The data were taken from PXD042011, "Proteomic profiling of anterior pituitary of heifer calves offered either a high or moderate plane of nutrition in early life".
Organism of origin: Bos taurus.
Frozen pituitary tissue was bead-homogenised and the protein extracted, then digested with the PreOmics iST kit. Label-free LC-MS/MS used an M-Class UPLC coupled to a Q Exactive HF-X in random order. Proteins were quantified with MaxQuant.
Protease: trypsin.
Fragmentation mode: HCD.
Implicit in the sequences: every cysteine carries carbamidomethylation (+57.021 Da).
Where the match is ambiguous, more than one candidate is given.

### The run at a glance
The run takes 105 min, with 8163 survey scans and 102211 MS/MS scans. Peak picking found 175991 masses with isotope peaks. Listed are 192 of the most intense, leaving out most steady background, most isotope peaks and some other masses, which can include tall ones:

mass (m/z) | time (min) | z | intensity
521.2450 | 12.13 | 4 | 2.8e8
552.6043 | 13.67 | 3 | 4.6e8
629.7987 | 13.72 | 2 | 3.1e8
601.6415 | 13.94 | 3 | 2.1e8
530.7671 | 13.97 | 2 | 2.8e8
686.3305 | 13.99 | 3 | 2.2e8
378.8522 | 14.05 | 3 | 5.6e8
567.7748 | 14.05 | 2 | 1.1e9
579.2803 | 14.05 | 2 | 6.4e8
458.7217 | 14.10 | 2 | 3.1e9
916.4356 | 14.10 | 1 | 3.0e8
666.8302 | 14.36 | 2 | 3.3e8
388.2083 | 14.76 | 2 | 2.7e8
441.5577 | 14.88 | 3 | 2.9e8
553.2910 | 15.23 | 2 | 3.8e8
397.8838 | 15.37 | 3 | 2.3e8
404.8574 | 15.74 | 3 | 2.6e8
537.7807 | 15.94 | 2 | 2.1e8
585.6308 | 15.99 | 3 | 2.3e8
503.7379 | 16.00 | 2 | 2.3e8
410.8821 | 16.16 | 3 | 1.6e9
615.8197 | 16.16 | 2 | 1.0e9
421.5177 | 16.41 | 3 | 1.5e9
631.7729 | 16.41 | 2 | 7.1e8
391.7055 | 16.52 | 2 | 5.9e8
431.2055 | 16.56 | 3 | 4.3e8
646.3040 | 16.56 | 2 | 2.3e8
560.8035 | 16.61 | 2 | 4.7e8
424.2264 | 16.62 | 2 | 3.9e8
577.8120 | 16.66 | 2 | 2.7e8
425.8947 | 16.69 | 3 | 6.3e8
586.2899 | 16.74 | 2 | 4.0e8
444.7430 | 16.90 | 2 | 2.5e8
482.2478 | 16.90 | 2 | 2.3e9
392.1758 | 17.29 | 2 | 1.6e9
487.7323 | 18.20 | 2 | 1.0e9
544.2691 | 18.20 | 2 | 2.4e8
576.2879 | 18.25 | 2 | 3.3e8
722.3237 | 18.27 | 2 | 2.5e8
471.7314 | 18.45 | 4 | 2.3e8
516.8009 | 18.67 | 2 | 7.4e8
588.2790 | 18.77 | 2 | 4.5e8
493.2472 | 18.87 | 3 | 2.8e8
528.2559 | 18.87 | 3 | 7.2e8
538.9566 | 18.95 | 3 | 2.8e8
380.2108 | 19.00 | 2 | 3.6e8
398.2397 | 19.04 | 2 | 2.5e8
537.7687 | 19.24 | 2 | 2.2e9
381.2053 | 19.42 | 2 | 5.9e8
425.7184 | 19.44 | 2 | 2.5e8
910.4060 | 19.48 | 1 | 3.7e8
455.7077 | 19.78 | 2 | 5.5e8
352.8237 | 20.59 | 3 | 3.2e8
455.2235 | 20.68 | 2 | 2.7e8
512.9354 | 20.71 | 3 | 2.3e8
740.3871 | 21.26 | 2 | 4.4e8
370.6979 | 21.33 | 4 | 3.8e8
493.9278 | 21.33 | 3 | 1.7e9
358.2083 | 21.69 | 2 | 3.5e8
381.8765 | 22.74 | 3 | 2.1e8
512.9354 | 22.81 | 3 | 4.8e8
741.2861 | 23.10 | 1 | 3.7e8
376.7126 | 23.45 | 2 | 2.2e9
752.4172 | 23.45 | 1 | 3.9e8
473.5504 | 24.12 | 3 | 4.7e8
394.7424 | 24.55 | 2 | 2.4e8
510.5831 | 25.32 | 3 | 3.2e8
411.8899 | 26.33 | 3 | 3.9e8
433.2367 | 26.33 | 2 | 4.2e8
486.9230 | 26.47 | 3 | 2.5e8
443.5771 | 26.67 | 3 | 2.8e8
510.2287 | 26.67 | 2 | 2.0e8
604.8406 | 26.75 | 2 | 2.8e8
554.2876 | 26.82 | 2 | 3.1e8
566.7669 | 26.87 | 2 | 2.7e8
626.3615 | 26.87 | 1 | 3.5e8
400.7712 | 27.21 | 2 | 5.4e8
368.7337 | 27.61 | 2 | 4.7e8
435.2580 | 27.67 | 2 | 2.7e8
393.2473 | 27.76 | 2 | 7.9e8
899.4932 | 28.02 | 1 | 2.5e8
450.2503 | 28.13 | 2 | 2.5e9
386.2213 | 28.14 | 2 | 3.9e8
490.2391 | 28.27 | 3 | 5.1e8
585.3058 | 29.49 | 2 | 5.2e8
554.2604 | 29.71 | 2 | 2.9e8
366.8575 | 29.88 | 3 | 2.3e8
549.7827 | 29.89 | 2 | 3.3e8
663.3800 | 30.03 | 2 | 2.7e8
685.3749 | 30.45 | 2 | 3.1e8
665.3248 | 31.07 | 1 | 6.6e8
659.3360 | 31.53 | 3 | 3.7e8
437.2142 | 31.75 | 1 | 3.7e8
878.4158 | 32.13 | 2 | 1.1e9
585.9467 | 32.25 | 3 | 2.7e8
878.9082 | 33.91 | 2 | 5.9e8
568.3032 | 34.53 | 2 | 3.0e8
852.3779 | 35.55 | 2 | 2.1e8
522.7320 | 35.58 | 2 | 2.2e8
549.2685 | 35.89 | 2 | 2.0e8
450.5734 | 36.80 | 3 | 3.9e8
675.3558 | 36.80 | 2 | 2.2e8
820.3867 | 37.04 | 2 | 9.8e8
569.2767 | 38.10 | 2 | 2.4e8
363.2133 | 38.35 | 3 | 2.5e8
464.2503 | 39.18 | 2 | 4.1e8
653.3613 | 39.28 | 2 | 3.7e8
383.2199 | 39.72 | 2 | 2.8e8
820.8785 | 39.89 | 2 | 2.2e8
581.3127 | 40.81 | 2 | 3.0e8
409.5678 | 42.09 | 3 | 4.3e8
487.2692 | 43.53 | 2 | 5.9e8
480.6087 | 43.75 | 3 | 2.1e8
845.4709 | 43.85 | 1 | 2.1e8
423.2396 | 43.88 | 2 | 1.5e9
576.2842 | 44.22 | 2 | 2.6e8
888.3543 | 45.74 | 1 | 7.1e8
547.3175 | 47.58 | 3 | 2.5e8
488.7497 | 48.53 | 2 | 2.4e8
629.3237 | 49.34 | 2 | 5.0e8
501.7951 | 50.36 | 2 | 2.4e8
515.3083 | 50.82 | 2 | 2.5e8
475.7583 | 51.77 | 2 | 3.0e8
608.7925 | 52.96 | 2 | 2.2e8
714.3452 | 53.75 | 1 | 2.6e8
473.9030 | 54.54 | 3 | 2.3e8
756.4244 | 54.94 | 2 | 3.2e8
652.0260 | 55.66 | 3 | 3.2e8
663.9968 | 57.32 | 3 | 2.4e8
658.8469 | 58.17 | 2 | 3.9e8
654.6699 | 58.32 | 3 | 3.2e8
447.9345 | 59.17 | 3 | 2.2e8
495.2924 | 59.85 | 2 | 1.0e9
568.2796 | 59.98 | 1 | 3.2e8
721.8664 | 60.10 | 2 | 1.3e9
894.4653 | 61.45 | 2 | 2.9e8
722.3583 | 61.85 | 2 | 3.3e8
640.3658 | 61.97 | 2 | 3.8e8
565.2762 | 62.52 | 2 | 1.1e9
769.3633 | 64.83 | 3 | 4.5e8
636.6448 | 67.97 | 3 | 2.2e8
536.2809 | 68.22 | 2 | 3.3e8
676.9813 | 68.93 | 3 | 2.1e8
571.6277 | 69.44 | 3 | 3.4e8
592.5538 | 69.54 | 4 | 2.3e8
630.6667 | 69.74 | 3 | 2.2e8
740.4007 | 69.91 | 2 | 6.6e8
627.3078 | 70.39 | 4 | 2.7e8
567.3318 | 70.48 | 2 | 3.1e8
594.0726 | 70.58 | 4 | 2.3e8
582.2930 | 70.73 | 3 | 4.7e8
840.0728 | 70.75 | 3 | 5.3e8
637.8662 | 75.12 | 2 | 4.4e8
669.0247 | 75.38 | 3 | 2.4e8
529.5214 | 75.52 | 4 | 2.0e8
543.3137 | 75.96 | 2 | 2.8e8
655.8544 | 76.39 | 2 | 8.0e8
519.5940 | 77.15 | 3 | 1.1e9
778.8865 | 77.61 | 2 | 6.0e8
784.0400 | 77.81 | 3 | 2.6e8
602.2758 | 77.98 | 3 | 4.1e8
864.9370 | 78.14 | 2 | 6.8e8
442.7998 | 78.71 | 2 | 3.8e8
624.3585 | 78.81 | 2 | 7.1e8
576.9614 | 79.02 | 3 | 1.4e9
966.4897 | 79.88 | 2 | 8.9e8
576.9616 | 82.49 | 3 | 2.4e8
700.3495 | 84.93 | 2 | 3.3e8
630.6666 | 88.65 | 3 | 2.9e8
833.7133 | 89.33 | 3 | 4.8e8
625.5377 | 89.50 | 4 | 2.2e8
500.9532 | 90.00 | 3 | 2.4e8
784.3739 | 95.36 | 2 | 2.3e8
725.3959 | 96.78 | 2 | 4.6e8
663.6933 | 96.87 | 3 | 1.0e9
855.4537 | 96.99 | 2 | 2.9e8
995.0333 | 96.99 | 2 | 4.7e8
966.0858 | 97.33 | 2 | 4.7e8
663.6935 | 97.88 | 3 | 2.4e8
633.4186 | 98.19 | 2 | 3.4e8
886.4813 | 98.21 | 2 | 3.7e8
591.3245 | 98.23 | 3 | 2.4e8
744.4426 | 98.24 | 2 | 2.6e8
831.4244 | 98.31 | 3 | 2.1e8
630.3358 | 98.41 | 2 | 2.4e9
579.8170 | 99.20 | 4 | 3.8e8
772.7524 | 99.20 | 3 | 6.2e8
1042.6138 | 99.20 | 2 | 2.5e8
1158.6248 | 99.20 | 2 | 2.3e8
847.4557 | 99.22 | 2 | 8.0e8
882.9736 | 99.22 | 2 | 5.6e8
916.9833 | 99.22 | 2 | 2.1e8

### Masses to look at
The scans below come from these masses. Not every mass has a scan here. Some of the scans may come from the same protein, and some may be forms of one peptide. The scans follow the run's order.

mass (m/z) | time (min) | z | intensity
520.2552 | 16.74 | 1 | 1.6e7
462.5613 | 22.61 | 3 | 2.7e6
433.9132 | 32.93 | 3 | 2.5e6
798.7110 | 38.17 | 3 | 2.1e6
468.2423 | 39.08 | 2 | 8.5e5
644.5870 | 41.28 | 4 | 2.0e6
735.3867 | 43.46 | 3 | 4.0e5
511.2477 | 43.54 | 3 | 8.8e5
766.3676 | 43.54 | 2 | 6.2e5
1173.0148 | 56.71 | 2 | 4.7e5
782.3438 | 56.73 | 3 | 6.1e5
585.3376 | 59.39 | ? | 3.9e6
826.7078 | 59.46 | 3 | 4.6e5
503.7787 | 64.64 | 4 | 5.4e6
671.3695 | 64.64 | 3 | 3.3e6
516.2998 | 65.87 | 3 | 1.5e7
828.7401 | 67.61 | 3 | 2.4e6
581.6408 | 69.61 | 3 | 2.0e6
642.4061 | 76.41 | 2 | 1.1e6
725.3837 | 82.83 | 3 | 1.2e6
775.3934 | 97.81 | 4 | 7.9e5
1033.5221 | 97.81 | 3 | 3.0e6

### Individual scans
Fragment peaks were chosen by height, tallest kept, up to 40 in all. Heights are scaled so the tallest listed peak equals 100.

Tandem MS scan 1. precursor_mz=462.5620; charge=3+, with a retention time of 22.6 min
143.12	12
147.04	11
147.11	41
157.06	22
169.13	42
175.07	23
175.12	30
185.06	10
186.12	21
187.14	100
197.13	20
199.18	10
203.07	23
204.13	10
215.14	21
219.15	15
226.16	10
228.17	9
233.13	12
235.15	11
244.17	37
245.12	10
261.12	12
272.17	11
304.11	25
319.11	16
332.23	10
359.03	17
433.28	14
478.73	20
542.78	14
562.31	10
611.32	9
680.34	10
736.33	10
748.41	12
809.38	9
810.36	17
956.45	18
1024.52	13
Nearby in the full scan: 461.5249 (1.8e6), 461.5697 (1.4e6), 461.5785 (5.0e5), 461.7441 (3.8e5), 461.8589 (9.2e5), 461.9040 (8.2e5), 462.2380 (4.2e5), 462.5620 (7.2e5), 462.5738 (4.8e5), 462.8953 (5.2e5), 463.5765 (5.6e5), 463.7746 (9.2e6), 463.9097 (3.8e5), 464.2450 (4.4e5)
Assigned peaks: [(147.11, "y1"), (680.34, "y5"), (809.38, "y6"), (956.45, "y7"), (478.73, "y7++"), (542.78, "y8++"), (203.07, "b2"), (185.06, "b2-H2O"), (175.07, "a2")]
Sequences that fit:
1. SDVKFEDRFDK	99%

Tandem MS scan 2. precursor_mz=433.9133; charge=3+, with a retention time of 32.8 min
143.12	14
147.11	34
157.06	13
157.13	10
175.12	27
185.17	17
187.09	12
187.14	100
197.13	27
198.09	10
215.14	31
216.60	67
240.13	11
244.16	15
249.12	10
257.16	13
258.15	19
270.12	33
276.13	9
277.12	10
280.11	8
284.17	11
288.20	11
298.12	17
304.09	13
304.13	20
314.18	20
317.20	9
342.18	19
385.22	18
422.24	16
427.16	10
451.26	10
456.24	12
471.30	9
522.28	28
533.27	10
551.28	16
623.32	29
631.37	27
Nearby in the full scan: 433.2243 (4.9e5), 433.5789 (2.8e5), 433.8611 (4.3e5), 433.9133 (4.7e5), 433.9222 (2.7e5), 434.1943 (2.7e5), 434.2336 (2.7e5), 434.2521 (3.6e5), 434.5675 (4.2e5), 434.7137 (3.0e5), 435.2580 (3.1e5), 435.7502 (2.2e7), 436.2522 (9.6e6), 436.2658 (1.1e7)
Assigned peaks: none
Sequences that fit: none found

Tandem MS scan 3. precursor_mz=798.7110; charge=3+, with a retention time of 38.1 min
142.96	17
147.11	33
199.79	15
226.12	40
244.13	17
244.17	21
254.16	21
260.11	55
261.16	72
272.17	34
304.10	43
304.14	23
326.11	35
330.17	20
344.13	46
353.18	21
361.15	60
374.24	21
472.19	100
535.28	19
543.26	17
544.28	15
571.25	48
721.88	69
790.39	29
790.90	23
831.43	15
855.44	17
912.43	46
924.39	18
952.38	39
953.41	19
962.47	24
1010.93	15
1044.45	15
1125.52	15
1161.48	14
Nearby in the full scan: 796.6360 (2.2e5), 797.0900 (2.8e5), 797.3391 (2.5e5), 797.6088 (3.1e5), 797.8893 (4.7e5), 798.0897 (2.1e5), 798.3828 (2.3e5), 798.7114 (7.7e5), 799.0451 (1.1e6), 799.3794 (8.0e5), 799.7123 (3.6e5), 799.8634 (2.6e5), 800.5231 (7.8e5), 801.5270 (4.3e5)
Assigned peaks: [(147.11, "y1"), (261.16, "y2"), (374.24, "y3"), (721.88, "y12++"), (912.43, "y15++"), (344.13, "b3"), (472.19, "b4"), (571.25, "b5"), (952.38, "b8"), (1010.93, "b17++"), (244.13, "y2-NH3"), (326.11, "b3-H2O"), (543.26, "a5"), (924.39, "a8"), (226.12, "int. PQ"), (254.16, "int. PR"), (260.11, "int. MQ"), (361.15, "int. TMQ")]
Sequences that fit:
1. [Gln->pyro-Glu]-QTMQVDEHPRPQTTMEQLNK	90%

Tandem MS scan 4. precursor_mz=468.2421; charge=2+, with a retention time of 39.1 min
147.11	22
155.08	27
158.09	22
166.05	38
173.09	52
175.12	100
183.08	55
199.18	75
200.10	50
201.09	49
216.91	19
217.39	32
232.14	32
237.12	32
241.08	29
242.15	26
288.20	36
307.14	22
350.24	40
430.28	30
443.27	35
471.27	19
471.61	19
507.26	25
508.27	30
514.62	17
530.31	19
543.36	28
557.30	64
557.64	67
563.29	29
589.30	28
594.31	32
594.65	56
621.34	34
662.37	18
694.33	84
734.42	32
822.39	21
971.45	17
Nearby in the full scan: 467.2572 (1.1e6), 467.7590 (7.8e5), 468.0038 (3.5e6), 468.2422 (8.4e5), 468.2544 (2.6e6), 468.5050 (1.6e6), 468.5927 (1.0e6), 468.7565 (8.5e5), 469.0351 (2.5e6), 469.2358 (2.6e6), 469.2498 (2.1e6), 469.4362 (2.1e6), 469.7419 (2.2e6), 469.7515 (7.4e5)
Assigned peaks: [(175.12, "y1"), (563.29, "y4"), (694.33, "y5"), (822.39, "y6"), (242.15, "b2"), (158.09, "y1-NH3")]
Sequences that fit:
1. IQMTWTR	95%

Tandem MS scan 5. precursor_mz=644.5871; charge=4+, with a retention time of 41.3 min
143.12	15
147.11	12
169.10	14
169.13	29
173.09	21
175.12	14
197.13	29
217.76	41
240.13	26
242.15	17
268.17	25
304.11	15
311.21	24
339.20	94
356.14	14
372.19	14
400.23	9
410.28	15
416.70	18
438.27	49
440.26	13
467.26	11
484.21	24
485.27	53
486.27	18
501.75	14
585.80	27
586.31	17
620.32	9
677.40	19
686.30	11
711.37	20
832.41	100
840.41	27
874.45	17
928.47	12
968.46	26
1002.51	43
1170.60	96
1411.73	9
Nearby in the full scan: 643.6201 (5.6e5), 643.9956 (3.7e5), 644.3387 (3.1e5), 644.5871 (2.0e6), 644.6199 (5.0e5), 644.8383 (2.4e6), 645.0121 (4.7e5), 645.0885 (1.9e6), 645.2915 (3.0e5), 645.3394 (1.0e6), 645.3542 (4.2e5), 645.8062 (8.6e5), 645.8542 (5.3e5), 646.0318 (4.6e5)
Assigned peaks: [(147.11, "y1"), (620.32, "y5"), (832.41, "y7"), (416.70, "y7++"), (1002.51, "y9"), (501.75, "y9++"), (1170.60, "y11"), (585.80, "y11++"), (1411.73, "y14"), (372.19, "b4"), (485.27, "b5"), (711.37, "b7"), (840.41, "b8"), (968.46, "b9"), (467.26, "b5-H2O"), (169.10, "int. PA"), (169.13, "int. PV-CO"), (197.13, "int. PV"), (240.13, "int. PAA"), (242.15, "int. VAA"), (268.17, "int. PVA"), (339.20, "int. PVAA"), (356.14, "int. PEE"), (438.27, "int. PVAAV"), (484.21, "int. PEEQ"), (686.30, "int. PDEESK")]
Sequences that fit:
1. AGDKIPEEQPVAAVPAAVPDEESKK	90%

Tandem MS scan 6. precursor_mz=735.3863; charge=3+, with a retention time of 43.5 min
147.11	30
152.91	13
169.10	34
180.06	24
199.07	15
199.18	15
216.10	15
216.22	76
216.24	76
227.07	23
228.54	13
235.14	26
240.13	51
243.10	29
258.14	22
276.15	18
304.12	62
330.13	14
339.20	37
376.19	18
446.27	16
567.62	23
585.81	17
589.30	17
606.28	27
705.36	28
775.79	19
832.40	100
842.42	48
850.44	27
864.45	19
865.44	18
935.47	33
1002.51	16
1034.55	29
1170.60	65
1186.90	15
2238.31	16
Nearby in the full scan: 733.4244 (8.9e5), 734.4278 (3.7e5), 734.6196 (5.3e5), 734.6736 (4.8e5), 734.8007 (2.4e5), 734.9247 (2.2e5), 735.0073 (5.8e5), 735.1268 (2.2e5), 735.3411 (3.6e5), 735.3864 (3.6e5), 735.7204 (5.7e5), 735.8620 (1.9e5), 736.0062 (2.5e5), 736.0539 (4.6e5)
Compared with scan 5, the neutral mass is about 371.18 Da lighter. Recurring here: that scan's y1, y7, y9, y11 and y11++.
Assigned peaks: [(147.11, "y1"), (832.40, "y7"), (1002.51, "y9"), (1170.60, "y11"), (585.81, "y11++"), (864.45, "b8"), (935.47, "b9"), (1034.55, "b10"), (240.13, "int. PAA"), (339.20, "int. PVAA")]
Sequences that fit:
1. IPEEQPVAAVPAAVPDEESKK	90%

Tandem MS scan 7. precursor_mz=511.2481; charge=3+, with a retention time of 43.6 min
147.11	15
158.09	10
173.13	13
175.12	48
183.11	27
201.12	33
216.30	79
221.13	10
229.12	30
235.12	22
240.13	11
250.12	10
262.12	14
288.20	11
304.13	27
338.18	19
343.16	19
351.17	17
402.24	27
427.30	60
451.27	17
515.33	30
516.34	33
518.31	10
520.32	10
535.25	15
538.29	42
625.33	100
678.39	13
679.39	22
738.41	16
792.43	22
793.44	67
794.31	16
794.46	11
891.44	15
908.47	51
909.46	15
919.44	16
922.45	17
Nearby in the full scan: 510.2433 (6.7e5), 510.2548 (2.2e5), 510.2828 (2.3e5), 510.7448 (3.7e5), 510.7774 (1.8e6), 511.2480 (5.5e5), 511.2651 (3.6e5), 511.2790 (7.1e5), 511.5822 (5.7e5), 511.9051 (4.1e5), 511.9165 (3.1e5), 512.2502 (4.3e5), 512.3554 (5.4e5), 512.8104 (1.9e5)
Assigned peaks: [(175.12, "y1"), (338.18, "y2"), (451.27, "y3"), (538.29, "y4"), (625.33, "y5"), (738.41, "y6"), (794.31, "b6"), (158.09, "y1-NH3"), (240.13, "b2-H2O")]
Sequences that fit:
1. EKYDEEISSLYR	99%
Probable second peptide in the scan: LDNYINLR/2 at m/z 510.78, with b2 229.12, y2 288.20, b3 343.16, y3 402.24, y4 515.33, y6 792.43

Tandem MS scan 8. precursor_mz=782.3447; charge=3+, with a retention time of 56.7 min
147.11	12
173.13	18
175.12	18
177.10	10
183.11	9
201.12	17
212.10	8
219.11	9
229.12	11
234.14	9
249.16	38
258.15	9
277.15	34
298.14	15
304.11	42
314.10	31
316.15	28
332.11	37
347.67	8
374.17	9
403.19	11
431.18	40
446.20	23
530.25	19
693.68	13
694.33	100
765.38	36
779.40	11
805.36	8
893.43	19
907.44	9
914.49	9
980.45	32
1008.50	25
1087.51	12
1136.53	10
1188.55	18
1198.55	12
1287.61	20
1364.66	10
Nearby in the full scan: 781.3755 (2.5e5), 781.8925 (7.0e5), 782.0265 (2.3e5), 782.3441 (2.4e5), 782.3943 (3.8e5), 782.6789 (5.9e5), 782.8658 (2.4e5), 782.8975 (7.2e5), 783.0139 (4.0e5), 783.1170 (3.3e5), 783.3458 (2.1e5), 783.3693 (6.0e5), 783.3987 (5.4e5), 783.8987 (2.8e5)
Assigned peaks: [(175.12, "y1"), (694.33, "y5"), (347.67, "y5++"), (765.38, "y6"), (893.43, "y7"), (980.45, "y8"), (1198.55, "y10"), (332.11, "b3"), (431.18, "b4"), (530.25, "b5"), (314.10, "b3-H2O"), (304.11, "a3"), (201.12, "int. EV-CO"), (229.12, "int. EV"), (298.14, "int. SEV-H2O"), (316.15, "int. SEV")]
Sequences that fit:
1. DSEVVLCGGTESMSQAPYCVR	90%

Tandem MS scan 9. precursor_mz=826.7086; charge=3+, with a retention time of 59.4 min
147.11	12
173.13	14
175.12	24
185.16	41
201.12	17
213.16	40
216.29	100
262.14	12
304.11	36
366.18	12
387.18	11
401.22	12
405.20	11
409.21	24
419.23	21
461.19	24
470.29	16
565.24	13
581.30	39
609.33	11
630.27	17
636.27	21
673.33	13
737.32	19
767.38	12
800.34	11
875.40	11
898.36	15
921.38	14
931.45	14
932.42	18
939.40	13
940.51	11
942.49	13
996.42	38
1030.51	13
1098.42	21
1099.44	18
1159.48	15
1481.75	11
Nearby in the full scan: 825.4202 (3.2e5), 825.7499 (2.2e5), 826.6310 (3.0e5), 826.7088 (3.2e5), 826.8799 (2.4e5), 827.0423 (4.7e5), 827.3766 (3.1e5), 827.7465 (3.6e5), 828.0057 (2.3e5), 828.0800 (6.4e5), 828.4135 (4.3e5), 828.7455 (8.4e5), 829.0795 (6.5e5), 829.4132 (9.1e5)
Assigned peaks: [(175.12, "y1"), (565.24, "y4"), (636.27, "y5"), (737.32, "y6"), (939.40, "y7"), (996.42, "y8"), (1159.48, "y9"), (213.16, "b2"), (931.45, "b8"), (1030.51, "b9"), (875.40, "y7-CH4SO"), (921.38, "y7-H2O"), (461.19, "y7-H2O++"), (932.42, "y8-CH4SO"), (800.34, "b7-H2O"), (185.16, "a2"), (630.27, "int. PCCIV")]
Sequences that fit:
1. LVTSPCCIVTSTYGW[Oxidation]TANM[Oxidation]ER	90%

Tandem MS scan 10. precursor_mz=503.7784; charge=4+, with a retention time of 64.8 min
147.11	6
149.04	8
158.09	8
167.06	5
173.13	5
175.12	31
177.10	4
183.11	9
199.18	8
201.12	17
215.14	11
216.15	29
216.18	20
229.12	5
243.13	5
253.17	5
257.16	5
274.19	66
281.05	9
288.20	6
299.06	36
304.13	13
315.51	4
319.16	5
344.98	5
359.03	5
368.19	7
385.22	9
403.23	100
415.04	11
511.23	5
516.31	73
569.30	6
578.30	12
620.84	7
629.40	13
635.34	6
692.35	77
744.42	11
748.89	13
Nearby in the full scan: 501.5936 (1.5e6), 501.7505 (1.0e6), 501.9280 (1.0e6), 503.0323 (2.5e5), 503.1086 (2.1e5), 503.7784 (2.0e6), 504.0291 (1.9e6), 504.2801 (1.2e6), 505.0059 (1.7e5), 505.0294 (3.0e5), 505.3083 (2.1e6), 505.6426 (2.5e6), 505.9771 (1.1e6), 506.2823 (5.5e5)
Assigned peaks: [(175.12, "y1"), (274.19, "y2"), (403.23, "y3"), (516.31, "y4"), (629.40, "y5"), (744.42, "y6"), (578.30, "b9++"), (692.35, "b11++"), (748.89, "b12++"), (158.09, "y1-NH3"), (257.16, "y2-NH3"), (385.22, "y3-H2O"), (253.17, "b2-NH3"), (569.30, "b9-H2O++"), (173.13, "int. SL-CO"), (183.11, "int. SL-H2O"), (201.12, "int. SL"), (215.14, "int. LE-CO"), (229.12, "int. LD"), (243.13, "int. LE")]
Sequences that fit:
1. LREWTRPESLDLLEVR	90%

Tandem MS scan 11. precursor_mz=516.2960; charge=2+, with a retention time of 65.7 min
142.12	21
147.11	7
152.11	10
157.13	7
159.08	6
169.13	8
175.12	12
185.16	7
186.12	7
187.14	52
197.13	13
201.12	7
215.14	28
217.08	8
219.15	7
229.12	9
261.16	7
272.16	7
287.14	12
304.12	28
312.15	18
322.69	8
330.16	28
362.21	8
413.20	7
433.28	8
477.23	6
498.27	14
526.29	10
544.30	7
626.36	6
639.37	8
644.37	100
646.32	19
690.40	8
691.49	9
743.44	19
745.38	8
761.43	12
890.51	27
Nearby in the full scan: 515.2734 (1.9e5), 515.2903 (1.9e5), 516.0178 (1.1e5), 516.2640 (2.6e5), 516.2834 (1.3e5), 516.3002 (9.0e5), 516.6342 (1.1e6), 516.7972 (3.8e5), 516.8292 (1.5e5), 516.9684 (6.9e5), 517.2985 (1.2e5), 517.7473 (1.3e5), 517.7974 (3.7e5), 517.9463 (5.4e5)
Assigned peaks: none
Sequences that fit: unknown

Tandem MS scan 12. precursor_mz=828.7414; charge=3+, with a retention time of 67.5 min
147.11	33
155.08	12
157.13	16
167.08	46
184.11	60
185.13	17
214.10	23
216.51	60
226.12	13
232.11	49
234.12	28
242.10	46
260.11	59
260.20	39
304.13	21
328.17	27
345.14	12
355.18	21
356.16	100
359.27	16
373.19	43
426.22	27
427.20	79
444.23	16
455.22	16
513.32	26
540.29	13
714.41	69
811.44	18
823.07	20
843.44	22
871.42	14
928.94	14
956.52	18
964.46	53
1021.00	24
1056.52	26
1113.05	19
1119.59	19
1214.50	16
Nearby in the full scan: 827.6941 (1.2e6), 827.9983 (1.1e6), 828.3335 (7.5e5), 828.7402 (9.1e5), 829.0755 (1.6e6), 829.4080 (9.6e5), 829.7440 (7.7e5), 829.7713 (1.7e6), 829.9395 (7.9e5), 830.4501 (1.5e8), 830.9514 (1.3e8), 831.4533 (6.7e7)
Assigned peaks: [(147.11, "y1"), (260.20, "y2"), (359.27, "y3"), (714.41, "y6"), (843.44, "y7"), (956.52, "y8"), (1119.59, "y9"), (871.42, "y14++"), (928.94, "y15++"), (964.46, "y16++"), (1021.00, "y17++"), (1056.52, "y18++"), (1113.05, "y19++"), (260.11, "b2"), (373.19, "b3"), (444.23, "b4"), (242.10, "b2-H2O"), (355.18, "b3-H2O"), (356.16, "b3-NH3"), (426.22, "b4-H2O"), (427.20, "b4-NH3"), (540.29, "b5-NH3"), (232.11, "a2"), (823.07, "precursor-NH3+++"), (157.13, "int. IA-CO"), (185.13, "int. IA"), (455.22, "int. PEEV")]
Sequences that fit:
1. QMIAIADENQNHYLEPEEVLK	99%

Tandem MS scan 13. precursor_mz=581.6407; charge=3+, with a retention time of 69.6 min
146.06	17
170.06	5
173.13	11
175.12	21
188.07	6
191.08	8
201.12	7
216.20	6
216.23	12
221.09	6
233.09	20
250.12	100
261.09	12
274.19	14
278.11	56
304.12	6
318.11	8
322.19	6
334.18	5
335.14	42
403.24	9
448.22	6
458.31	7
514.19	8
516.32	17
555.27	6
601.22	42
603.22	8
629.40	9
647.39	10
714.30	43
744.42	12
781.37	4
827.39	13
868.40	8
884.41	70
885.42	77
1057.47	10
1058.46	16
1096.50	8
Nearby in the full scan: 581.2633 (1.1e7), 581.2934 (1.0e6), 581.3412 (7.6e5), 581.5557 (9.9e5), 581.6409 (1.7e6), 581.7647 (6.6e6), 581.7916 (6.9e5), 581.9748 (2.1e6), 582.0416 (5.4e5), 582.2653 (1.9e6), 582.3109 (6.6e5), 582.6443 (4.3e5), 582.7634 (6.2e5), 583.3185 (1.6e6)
Against scan 10, this peptide measures about 269.18 Da lighter. Shared peaks include that scan's y1, y2, y4, y5 and y6.
Assigned peaks: [(175.12, "y1"), (274.19, "y2"), (516.32, "y4"), (629.40, "y5"), (744.42, "y6"), (555.27, "b4-H2O"), (781.37, "b6-H2O"), (868.40, "b7-H2O"), (1096.50, "b9-H2O")]
Sequences that fit:
1. EWTRPESLDLLEVR	90%

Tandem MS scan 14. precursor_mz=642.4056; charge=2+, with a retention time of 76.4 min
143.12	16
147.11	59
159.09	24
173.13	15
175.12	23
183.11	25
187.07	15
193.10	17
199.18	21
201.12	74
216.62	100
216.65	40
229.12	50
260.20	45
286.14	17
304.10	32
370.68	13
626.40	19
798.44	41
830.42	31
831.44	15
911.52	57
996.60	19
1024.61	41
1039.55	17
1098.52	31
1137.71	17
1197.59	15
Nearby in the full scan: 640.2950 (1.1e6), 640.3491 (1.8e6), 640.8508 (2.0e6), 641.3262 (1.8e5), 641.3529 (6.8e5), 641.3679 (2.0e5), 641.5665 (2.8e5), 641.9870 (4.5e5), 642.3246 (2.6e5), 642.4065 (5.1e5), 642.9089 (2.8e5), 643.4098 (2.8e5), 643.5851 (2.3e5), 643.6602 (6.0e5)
Assigned peaks: [(147.11, "y1"), (260.20, "y2"), (798.44, "b7"), (911.52, "b8"), (1024.61, "b9"), (1137.71, "b10")]
Sequences that fit:
1. RATEILNLLLK	80%
2. something unlisted	20%

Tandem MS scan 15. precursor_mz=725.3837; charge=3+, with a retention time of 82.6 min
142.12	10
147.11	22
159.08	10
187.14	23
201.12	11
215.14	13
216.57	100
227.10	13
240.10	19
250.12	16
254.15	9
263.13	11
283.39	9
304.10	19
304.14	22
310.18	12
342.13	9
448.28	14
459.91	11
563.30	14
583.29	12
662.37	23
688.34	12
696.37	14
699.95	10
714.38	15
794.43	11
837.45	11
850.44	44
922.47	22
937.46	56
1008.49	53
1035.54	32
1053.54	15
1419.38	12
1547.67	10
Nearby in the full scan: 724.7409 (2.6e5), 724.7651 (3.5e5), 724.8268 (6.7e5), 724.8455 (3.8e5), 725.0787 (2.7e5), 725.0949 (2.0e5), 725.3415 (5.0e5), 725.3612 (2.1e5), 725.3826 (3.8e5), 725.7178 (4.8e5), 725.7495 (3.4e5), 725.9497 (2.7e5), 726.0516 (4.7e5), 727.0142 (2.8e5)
Assigned peaks: [(147.11, "y1"), (448.28, "y4"), (563.30, "y5"), (662.37, "y6"), (850.44, "y8"), (937.46, "y9"), (1008.49, "y10"), (714.38, "b7"), (240.10, "b2-H2O"), (342.13, "b3-NH3"), (583.29, "b6-H2O"), (696.37, "b7-H2O"), (922.47, "b9-H2O"), (1035.54, "b10-H2O"), (159.08, "int. TG"), (187.14, "int. LT-CO"), (201.12, "int. SL"), (215.14, "int. LT"), (227.10, "int. PE")]
Sequences that fit:
1. EQTGGKIPELLASGMVDSLTK	90%

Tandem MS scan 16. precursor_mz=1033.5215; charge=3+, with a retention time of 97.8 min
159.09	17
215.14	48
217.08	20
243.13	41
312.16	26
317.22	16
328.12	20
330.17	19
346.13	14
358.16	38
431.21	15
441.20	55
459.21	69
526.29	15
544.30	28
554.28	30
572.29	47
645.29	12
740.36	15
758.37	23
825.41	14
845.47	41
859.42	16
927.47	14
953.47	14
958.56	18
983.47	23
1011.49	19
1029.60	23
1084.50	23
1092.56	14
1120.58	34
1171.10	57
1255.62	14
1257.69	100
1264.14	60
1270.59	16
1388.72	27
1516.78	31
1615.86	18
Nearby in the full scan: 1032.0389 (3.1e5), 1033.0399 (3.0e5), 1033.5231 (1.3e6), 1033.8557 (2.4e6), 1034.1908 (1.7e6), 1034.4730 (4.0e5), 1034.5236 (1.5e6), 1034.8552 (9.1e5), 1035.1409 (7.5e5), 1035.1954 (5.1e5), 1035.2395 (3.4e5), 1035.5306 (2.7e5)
Assigned peaks: [(317.22, "y3"), (845.47, "y8"), (958.56, "y9"), (1029.60, "y10"), (1257.69, "y12"), (1388.72, "y13"), (1516.78, "y14"), (1615.86, "y15"), (1120.58, "y21++"), (1171.10, "y22++"), (1264.14, "y23++"), (243.13, "b2"), (358.16, "b3"), (459.21, "b4"), (572.29, "b5"), (758.37, "b6"), (859.42, "b7"), (1255.62, "y23-NH3++"), (441.20, "b4-H2O"), (554.28, "b5-H2O"), (740.36, "b6-H2O"), (215.14, "a2"), (330.17, "a3"), (431.21, "a4"), (544.30, "a5"), (217.08, "int. DT"), (328.12, "int. EDT-H2O"), (346.13, "int. EDT"), (159.09, "Imm-W")]
Sequences that fit:
1. LEDTLWTGLTDTHVQMPMAITAENLAVK	99%

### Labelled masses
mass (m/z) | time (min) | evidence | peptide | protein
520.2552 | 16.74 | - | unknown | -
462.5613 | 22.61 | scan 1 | SDVKFEDRFDK | TM9SF3
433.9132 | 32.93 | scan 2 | unknown | -
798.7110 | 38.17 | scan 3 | [Gln->pyro-Glu]-QTMQVDEHPRPQTTMEQLNK | ACAA2
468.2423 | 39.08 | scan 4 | IQMTWTR | SLC12A4
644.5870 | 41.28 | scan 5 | AGDKIPEEQPVAAVPAAVPDEESKK | TMX2
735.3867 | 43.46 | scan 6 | IPEEQPVAAVPAAVPDEESKK | TMX2
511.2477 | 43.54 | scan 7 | EKYDEEISSLYR | KIF5C
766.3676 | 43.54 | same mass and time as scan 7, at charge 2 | EKYDEEISSLYR | KIF5C
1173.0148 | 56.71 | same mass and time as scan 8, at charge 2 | DSEVVLCGGTESMSQAPYCVR | ACAA2
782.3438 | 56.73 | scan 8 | DSEVVLCGGTESMSQAPYCVR | ACAA2
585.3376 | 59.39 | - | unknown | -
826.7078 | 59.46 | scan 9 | LVTSPCCIVTSTYGW[Oxidation]TANM[Oxidation]ER | HSP90AA1
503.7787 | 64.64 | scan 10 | LREWTRPESLDLLEVR | SERPINB1
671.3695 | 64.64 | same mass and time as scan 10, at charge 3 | LREWTRPESLDLLEVR | SERPINB1
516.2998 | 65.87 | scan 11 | unknown | -
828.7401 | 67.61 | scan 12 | QMIAIADENQNHYLEPEEVLK | SDF4
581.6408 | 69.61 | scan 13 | EWTRPESLDLLEVR | SERPINB1
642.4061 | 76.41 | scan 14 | RATEILNLLLK (uncertain) | KIF5C, if the peptide is right
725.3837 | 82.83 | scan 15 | EQTGGKIPELLASGMVDSLTK | SERPINB1
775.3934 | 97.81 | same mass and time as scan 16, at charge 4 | LEDTLWTGLTDTHVQMPMAITAENLAVK | ACAA2
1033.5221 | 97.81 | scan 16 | LEDTLWTGLTDTHVQMPMAITAENLAVK | ACAA2

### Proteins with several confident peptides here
- Scans 3, 8 and 16: 3 peptides of 3-ketoacyl-CoA thiolase, mitochondrial (ACAA2, Q3T0R7). These scans cover residues 110-130, 144-171 and 215-234 of its 397 residues.
- Scans 5 and 6: 2 peptides of Thioredoxin-related transmembrane protein 2 (TMX2, Q2TBU2). These scans cover residues 270-294 of its 296 residues.
- Scans 10, 13 and 15: 3 peptides of Leukocyte elastase inhibitor (SERPINB1, Q1JPB0). These scans cover residues 137-157 and 254-269 of its 377 residues.